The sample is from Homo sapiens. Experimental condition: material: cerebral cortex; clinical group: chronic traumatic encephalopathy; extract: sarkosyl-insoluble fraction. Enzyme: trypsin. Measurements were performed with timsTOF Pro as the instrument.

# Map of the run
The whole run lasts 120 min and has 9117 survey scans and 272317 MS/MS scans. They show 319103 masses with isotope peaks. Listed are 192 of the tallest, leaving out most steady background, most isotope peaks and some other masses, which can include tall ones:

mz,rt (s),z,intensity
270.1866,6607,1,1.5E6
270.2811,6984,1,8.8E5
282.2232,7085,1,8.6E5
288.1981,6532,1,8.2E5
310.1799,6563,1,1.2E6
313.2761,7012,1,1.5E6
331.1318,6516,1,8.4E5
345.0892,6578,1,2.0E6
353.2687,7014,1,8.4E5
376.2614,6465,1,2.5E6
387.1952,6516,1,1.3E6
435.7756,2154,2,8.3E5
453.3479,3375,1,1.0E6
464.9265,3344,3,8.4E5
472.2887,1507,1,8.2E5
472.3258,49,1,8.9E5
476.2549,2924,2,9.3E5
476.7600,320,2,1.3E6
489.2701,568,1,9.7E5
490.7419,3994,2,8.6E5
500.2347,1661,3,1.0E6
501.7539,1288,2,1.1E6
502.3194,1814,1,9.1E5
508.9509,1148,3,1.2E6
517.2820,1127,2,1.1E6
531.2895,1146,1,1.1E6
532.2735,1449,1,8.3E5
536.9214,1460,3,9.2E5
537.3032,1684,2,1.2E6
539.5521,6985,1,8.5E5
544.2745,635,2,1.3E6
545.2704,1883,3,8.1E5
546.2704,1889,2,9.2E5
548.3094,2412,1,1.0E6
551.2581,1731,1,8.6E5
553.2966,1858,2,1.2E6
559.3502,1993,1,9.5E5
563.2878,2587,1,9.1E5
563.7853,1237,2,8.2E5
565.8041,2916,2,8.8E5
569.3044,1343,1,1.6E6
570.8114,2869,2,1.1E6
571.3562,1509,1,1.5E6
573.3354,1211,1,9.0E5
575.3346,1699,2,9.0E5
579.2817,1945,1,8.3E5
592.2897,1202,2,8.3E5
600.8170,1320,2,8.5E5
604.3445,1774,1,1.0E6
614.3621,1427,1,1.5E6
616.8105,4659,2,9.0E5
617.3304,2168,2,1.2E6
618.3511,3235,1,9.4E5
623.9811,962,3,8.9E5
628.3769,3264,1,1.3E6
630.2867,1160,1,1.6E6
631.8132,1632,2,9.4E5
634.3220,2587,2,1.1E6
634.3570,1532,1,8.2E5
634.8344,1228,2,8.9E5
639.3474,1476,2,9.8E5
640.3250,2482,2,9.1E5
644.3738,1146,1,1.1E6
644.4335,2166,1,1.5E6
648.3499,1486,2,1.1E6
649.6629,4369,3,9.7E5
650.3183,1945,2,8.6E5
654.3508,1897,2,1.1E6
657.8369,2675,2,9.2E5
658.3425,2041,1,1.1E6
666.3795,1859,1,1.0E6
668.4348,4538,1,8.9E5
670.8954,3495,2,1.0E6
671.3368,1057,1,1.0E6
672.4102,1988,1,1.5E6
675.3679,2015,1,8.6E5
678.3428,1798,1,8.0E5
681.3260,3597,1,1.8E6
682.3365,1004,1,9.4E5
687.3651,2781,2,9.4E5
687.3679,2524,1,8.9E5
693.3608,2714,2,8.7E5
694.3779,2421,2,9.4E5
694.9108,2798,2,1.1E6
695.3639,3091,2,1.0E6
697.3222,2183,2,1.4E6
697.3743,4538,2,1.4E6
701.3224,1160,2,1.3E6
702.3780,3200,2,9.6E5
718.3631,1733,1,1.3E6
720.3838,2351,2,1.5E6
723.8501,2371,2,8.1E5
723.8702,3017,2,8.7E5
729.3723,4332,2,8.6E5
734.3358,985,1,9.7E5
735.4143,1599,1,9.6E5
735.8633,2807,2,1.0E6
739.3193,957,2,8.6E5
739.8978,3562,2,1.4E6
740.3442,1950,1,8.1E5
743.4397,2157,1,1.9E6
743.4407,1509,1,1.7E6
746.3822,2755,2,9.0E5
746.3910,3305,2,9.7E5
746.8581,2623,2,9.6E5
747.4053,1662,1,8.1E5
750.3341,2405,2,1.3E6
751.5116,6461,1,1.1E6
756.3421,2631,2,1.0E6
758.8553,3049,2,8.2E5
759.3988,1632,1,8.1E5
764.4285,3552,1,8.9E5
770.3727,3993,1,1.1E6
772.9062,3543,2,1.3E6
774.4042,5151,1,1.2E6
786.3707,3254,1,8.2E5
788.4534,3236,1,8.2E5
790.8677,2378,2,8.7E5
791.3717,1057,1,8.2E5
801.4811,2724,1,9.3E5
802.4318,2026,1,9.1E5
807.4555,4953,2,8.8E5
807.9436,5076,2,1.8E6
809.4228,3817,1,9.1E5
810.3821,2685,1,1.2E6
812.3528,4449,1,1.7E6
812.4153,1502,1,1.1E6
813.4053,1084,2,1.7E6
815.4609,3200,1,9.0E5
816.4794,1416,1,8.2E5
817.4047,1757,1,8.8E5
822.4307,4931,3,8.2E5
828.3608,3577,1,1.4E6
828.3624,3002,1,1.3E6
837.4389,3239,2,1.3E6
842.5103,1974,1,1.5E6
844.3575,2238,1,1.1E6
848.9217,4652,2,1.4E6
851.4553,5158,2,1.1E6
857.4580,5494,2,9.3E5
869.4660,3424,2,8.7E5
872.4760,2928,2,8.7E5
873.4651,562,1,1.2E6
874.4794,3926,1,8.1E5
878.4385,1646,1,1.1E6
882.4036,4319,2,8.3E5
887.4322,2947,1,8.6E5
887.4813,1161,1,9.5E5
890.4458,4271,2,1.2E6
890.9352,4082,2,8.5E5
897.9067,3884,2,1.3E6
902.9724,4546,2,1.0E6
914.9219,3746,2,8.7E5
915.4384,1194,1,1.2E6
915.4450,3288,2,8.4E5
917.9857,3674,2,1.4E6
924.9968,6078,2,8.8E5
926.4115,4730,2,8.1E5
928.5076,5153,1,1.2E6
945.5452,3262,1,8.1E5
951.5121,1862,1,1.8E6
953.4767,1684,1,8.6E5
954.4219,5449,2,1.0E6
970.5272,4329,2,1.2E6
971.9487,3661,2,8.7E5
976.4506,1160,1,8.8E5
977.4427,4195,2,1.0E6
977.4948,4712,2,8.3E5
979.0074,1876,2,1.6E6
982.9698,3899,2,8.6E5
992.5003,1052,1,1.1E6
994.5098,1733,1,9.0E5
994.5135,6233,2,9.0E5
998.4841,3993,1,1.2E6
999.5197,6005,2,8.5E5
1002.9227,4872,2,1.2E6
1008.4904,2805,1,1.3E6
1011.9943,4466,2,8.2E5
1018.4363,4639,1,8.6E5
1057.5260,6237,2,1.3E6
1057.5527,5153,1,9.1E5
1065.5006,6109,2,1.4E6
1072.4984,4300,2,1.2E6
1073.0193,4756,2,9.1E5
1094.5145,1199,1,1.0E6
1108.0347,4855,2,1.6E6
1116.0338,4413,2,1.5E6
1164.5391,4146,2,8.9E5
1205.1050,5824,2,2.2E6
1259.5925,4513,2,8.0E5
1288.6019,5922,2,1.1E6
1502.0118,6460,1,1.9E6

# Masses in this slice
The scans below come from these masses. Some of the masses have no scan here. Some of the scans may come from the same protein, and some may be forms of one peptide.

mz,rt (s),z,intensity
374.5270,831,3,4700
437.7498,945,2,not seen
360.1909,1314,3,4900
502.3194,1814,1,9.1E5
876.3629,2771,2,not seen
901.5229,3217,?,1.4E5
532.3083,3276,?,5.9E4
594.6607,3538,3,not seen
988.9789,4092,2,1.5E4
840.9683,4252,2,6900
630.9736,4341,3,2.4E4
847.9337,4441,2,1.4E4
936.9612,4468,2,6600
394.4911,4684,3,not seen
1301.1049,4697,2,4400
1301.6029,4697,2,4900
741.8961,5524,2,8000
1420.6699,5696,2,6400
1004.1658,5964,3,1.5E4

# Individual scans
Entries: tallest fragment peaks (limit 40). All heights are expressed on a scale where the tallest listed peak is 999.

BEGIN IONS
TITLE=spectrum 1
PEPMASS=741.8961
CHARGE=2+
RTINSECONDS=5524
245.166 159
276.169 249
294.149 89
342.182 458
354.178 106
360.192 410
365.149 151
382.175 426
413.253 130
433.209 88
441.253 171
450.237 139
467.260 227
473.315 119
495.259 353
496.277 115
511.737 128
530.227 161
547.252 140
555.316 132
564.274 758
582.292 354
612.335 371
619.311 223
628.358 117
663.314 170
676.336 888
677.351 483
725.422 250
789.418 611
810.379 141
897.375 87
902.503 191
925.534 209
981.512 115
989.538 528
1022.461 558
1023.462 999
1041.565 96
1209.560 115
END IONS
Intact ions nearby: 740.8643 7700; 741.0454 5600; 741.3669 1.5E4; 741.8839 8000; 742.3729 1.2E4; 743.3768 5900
Peaks accounted for: 276.169 is y2, 897.375 is y9, 473.315 is b4
Candidates:
  VLFLLGADGGC(+47.98)ITR - speculative
Protein: NADH-ubiquinone oxidoreductase 75 kDa subunit, mitochondrial (NDUFS1, P28331), if the peptide is right

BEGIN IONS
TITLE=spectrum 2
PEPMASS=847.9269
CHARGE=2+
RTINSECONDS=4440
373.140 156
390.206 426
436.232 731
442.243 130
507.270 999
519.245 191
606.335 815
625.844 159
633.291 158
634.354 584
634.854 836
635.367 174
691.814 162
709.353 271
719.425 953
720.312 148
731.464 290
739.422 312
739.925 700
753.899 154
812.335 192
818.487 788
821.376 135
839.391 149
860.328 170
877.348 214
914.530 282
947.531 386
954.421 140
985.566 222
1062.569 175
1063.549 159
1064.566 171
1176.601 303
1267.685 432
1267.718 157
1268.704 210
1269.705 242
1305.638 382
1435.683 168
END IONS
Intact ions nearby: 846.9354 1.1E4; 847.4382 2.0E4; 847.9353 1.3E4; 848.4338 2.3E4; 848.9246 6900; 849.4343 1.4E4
Peaks accounted for: 436.232 is y4, 507.270 is y5, 606.335 is y6, 719.425 is y7, 818.487 is y8, 947.531 is y9, 1062.569 is y10, 1176.601 is y11, 1305.638 is y12, 390.206 is b3, 519.245 is b4, 633.291 is b5, 877.348 is b7, 860.328 is b7-17
Candidates:
  FIEENDEVLVAGFGR - firm
Protein: Small ribosomal subunit protein uS12 (RPS23, P62266)

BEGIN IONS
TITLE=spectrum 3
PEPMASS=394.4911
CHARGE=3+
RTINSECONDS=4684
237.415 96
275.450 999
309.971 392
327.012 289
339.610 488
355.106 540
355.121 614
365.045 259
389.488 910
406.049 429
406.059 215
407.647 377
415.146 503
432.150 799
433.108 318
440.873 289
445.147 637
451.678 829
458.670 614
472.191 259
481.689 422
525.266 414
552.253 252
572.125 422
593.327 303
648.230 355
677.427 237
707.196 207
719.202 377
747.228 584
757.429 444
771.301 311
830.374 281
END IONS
Peaks accounted for: none made
Candidates: unknown

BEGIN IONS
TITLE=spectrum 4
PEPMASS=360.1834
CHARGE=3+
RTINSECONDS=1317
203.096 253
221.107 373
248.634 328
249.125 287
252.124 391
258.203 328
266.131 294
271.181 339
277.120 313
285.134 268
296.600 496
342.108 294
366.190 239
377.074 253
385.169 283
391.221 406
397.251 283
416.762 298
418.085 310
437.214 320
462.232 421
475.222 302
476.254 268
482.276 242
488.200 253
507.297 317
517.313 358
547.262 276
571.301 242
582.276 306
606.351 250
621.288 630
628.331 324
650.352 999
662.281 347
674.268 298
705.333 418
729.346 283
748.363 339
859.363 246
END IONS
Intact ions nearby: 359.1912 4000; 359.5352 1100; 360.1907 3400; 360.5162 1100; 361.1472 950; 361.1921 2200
Peaks accounted for: 650.352 is y6, 462.232 is y4-18, 582.276 is b5-17
Candidates:
  YQHGLEFGK - tentative
Protein: N-alpha-acetyltransferase 25, NatB auxiliary subunit (NAA25, Q14CX7), if the peptide is right

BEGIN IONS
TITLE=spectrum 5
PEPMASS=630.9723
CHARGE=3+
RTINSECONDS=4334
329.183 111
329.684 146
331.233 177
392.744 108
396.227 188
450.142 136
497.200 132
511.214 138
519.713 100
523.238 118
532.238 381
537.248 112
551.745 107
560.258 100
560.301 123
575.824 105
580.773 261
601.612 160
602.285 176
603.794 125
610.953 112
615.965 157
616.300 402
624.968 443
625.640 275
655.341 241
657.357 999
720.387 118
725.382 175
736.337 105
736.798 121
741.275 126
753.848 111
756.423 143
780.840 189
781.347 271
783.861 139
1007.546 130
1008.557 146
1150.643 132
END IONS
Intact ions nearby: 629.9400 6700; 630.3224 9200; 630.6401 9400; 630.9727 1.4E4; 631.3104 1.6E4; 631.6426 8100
Peaks accounted for: none made
Candidates: unassigned

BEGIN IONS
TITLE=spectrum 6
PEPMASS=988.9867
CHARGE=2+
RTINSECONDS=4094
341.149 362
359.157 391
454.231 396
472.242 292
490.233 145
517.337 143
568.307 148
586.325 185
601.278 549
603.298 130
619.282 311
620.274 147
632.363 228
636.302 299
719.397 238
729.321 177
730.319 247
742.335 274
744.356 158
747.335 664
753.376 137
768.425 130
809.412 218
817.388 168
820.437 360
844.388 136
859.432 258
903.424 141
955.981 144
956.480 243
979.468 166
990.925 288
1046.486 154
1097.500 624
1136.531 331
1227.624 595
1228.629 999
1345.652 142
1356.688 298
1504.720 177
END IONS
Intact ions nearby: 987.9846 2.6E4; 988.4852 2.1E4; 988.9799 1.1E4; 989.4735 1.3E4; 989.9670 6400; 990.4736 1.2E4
Peaks accounted for: 490.233 is y4, 619.282 is y5, 1046.486 is y9, 859.432 is b8, 1228.629 is b12, 730.319 is y6-18, 979.468 is precursor-18(2+), 359.157 is int TEGA
Candidates:
  C(+71.04)VKAVTEGAQAVEEPSIC(+71.04) selected as M+1 - fair
Protein: NADH-ubiquinone oxidoreductase 75 kDa subunit, mitochondrial (NDUFS1, P28331), if the peptide is right

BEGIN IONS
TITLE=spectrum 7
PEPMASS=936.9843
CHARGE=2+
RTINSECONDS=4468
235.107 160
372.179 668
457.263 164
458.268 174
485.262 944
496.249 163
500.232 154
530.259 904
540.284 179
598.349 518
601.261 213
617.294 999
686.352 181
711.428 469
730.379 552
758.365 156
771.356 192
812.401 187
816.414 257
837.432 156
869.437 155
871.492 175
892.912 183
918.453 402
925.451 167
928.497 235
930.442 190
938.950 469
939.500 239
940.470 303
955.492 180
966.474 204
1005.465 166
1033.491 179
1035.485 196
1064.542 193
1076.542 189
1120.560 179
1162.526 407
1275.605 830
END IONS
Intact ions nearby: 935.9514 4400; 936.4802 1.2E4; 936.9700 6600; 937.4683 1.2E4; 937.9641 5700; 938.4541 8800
Peaks accounted for: 530.259 is y4, 617.294 is y5, 730.379 is y6, 918.453 is y8, 1033.491 is y9, 1162.526 is y10, 1275.605 is y11, 372.179 is b3, 485.262 is b4, 598.349 is b5, 711.428 is b6, 955.492 is b8
Candidates:
  LEELILEDTSLSPEER - firm
Protein: N-alpha-acetyltransferase 25, NatB auxiliary subunit (NAA25, Q14CX7)

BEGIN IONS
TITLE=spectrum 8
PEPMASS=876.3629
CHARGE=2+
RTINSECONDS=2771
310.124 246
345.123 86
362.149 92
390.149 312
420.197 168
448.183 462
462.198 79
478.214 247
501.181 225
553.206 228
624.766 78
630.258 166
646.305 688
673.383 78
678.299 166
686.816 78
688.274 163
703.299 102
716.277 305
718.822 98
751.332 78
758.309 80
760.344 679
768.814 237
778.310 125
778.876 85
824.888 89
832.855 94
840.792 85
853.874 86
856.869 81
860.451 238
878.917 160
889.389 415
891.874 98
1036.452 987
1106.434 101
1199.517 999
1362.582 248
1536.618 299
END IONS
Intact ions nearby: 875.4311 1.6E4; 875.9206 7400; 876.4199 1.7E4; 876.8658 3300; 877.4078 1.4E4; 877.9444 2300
Peaks accounted for: 478.214 is y4, 646.305 is y6, 760.344 is y7, 889.389 is y8, 1036.452 is y9, 1199.517 is y10, 1362.582 is y11, 1536.618 is y12, 768.814 is y12(2+), 832.855 is y13(2+), 390.149 is b3, 553.206 is b4, 716.277 is b5, 1106.434 is b8, 362.149 is a3, 688.274 is a5, 501.181 is int C(+71.04)YY
Candidates:
  SQC(+71.04)YYFENPADSEK - firm
Protein: Pantothenate kinase 2, mitochondrial (PANK2, Q9BZ23)

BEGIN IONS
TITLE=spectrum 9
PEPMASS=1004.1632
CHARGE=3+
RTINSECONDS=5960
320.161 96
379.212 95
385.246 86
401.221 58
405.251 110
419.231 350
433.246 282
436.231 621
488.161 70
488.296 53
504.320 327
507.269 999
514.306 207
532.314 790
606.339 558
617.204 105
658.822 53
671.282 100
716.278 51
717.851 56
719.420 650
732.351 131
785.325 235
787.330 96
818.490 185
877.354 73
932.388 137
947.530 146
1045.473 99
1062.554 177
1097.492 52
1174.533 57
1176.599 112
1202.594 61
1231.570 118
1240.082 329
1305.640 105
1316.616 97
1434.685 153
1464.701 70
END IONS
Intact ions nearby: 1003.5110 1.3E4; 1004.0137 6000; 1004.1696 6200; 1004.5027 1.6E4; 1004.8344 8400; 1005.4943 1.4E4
Relative to scan 2, this peptide measures about 1315.63 Da heavier. Recurring here: that scan's y5, y6, y7, y8, y9, y10, y11 and y12.
Peaks accounted for: 379.212 is y3, 436.231 is y4, 507.269 is y5, 606.339 is y6, 719.420 is y7, 818.490 is y8, 947.530 is y9, 1062.554 is y10, 1176.599 is y11, 1305.640 is y12, 1434.685 is y13, 717.851 is y13(2+), 1240.082 is y22(2+), 433.246 is b4, 532.314 is b5, 1202.594 is b11, 1316.616 is b12, 1231.570 is y22-17(2+), 514.306 is b5-18, 405.251 is a4, 504.320 is a5, 320.161 is int TAF, 419.231 is int TAFV, 488.161 is int EEND, 671.282 is int PNDGC(+71.04)L
Candidates:
  ITAFVPNDGC(+71.04)LNFIEENDEVLVAGFGR - firm
Protein: Small ribosomal subunit protein uS12 (RPS23, P62266)

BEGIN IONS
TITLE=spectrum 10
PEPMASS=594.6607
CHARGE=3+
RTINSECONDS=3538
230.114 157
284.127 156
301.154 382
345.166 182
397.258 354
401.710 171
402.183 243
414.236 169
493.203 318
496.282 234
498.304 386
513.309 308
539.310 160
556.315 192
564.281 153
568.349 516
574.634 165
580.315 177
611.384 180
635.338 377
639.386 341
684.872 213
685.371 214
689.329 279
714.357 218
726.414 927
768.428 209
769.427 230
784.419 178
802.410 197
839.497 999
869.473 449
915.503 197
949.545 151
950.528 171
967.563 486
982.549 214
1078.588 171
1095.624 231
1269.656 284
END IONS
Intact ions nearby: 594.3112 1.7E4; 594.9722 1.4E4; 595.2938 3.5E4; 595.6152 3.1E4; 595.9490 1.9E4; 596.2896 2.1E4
Peaks accounted for: 397.258 is y3, 498.304 is y4, 611.384 is y5, 726.414 is y6, 839.497 is y7, 967.563 is y8, 1095.624 is y9, 1269.656 is y10, 635.338 is y10(2+), 684.872 is y11(2+), 230.114 is b2, 301.154 is b3, 414.236 is b4, 513.309 is b5, 949.545 is y8-18, 950.528 is y8-17, 1078.588 is y9-17, 539.310 is y9-18(2+), 768.428 is y13-17(2+), 284.127 is b3-17, 496.282 is b5-17, 402.183 is int VC(+71.04)Q, 685.371 is y11(2+) iso1
Candidates:
  TQAIVC(+71.04)QQLDLTHLK - firm
Protein: ATP-binding cassette sub-family E member 1 (ABCE1, P61221)

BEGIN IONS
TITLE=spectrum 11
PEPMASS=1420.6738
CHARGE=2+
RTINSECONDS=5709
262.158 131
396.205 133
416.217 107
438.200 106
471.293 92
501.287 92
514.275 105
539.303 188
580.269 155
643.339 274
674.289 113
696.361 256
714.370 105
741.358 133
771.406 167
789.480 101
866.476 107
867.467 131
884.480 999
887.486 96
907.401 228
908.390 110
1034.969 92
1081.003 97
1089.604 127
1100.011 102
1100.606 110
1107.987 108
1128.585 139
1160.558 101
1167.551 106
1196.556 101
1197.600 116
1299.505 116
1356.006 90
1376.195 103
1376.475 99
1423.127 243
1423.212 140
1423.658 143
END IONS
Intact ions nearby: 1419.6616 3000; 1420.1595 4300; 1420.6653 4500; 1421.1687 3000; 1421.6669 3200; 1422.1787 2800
Peaks accounted for: 674.289 is y5, 908.390 is y7, 416.217 is b5, 643.339 is b7, 714.370 is b8, 771.406 is b9, 884.480 is b10, 1128.585 is b12, 1423.658 is y12-18, 696.361 is b8-18, 866.476 is b10-18, 867.467 is b10-17
Candidates:
  AVSTGVQAGIPM(+15.99)PC(+71.04)FTTALSFYDGYR(+0.98) - speculative
Protein: 6-phosphogluconate dehydrogenase, decarboxylating (PGD, P52209), if the peptide is right

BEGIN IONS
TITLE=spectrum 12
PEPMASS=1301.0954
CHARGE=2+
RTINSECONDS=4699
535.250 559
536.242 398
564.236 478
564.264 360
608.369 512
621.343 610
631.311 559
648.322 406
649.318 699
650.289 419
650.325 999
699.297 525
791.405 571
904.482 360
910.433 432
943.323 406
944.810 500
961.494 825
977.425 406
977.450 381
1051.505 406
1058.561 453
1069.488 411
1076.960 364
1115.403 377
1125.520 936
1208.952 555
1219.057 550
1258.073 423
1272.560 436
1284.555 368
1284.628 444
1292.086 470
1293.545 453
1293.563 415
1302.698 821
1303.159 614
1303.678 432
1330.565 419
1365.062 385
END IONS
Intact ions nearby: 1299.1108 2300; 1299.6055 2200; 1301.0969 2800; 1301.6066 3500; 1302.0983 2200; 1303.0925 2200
Peaks accounted for: 535.250 is y5, 648.322 is y6, 961.494 is y9, 1125.520 is y20(2+), 536.242 is b5, 649.318 is b6, 631.311 is b6-18, 1292.086 is precursor-18(2+)
Candidates:
  STYSPLPDDYNC(+71.04)NVELALTSDGR - good
Protein: Large ribosomal subunit protein mL42 (MRPL42, Q9Y6G3)

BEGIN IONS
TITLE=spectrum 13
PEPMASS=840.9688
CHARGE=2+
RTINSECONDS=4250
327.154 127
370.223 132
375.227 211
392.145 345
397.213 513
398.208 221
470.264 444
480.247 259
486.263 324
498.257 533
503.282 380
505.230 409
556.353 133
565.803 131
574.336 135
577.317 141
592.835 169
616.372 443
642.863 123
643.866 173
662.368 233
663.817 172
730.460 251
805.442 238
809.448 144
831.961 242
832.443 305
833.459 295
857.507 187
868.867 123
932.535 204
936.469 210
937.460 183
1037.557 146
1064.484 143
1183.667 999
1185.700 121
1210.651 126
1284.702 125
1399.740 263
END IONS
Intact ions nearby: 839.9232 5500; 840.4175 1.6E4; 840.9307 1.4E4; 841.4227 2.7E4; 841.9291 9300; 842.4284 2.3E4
Peaks accounted for: 375.227 is y3, 503.282 is y4, 616.372 is y5, 857.507 is y7, 1183.667 is y10, 1284.702 is y11, 642.863 is y11(2+), 1399.740 is y12, 805.442 is y14(2+), 397.213 is b4, 498.257 is b5, 486.263 is y4-17, 480.247 is b5-18, 470.264 is a5, 831.961 is precursor-18(2+), 832.443 is precursor-17(2+)
Candidates:
  APIDTPTQQLIQDIK - firm
Protein: Unconventional myosin-X (MYO10, Q9HD67)

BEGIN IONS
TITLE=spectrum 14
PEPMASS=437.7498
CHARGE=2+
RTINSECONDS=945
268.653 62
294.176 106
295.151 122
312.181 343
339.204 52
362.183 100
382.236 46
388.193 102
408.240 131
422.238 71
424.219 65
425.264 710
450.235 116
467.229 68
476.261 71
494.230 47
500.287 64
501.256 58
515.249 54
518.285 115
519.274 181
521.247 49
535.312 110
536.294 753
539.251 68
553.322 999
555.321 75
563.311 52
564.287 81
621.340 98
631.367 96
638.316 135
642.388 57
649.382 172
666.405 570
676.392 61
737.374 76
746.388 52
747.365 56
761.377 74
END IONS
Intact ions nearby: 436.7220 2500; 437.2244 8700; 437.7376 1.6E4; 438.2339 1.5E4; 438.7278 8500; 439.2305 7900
Peaks accounted for: 312.181 is y2, 425.264 is y3, 553.322 is y4, 666.405 is y5, 382.236 is y6(2+), 450.235 is b4, 563.311 is b5, 295.151 is y2-17, 408.240 is y3-17, 535.312 is y4-18, 536.294 is y4-17, 268.653 is y4-17(2+), 649.382 is y5-17, 294.176 is a3, 339.204 is int PIQ
Candidates:
  (-18.01)-EPIQLHR - good
Protein: Carbonic anhydrase 4 (CA4, P22748)

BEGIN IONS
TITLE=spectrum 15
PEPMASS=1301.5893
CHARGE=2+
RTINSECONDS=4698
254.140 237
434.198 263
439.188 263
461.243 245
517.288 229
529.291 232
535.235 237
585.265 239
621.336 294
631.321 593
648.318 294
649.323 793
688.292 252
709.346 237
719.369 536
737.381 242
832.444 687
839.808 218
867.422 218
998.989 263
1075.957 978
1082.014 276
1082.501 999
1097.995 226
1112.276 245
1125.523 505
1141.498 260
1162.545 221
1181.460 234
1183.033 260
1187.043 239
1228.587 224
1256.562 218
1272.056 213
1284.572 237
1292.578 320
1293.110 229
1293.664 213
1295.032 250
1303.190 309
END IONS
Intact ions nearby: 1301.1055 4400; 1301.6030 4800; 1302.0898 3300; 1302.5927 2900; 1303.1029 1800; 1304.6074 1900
Peaks accounted for: 434.198 is y4, 648.318 is y6, 719.369 is y7, 832.444 is y8, 1082.501 is y19(2+), 439.188 is b4, 649.323 is b6, 631.321 is b6-18, 1292.578 is precursor-18(2+), 461.243 is int YSPL
Candidates:
  STYSPLPDDYNC(+71.04)N(+0.98)VELALTSDGR - speculative
  STYSPLPDDYN(+0.98)C(+71.04)NVELALTSDGR - speculative
  STYSPLPDDYNC(+71.04)NVELALTSDGR selected as M+1 - speculative
Protein: Large ribosomal subunit protein mL42 (MRPL42, Q9Y6G3), if the peptide is right

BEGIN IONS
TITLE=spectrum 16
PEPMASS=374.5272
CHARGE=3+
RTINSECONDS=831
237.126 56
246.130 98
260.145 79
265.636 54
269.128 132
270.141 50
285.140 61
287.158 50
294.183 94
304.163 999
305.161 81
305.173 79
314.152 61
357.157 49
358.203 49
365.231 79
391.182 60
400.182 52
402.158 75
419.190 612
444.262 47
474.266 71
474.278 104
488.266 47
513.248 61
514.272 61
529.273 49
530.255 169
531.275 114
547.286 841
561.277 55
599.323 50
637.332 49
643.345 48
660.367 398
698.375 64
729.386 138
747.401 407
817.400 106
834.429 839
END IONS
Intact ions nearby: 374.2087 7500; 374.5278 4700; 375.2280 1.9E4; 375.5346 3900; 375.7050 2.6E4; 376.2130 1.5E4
Peaks accounted for: 304.163 is y2, 419.190 is y3, 547.286 is y4, 660.367 is y5, 747.401 is y6, 834.429 is y7, 474.266 is y8(2+), 402.158 is y3-17, 529.273 is y4-18, 530.255 is y4-17, 265.636 is y4-17(2+), 643.345 is y5-17, 729.386 is y6-18, 817.400 is y7-17, 357.157 is b3-18, 260.145 is a2
Candidates:
  C(+71.04)LSSLKDER - firm
Protein: 6-phosphogluconate dehydrogenase, decarboxylating (PGD, P52209)

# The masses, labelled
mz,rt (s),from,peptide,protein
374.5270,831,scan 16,C(+71.04)LSSLKDER,PGD
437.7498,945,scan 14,(-18.01)-EPIQLHR,CA4
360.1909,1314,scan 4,YQHGLEFGK (uncertain),"NAA25, if the peptide is right"
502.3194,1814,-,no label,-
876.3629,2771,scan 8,SQC(+71.04)YYFENPADSEK,PANK2
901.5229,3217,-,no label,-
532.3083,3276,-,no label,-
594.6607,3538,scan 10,TQAIVC(+71.04)QQLDLTHLK,ABCE1
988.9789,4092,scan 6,C(+71.04)VKAVTEGAQAVEEPSIC(+71.04) selected as M+1 (uncertain),"NDUFS1, if the peptide is right"
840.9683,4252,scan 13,APIDTPTQQLIQDIK,MYO10
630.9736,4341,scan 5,no label,-
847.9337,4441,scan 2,FIEENDEVLVAGFGR,RPS23
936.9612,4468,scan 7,LEELILEDTSLSPEER,NAA25
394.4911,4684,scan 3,no label,-
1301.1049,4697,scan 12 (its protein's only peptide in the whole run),STYSPLPDDYNC(+71.04)NVELALTSDGR,MRPL42 (rests on one peptide)
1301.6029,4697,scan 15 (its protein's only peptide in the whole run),STYSPLPDDYNC(+71.04)N(+0.98)VELALTSDGR (only a guess),"MRPL42, if the peptide is right (rests on one peptide)"
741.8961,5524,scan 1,VLFLLGADGGC(+47.98)ITR (only a guess),"NDUFS1, if the peptide is right"
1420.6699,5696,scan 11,AVSTGVQAGIPM(+15.99)PC(+71.04)FTTALSFYDGYR(+0.98) (only a guess),"PGD, if the peptide is right"
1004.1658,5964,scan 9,ITAFVPNDGC(+71.04)LNFIEENDEVLVAGFGR,RPS23

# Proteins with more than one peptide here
- Scans 2 and 9: 2 peptides of Small ribosomal subunit protein uS12 (RPS23, P62266). These scans cover residues 81-107 of its 143 residues.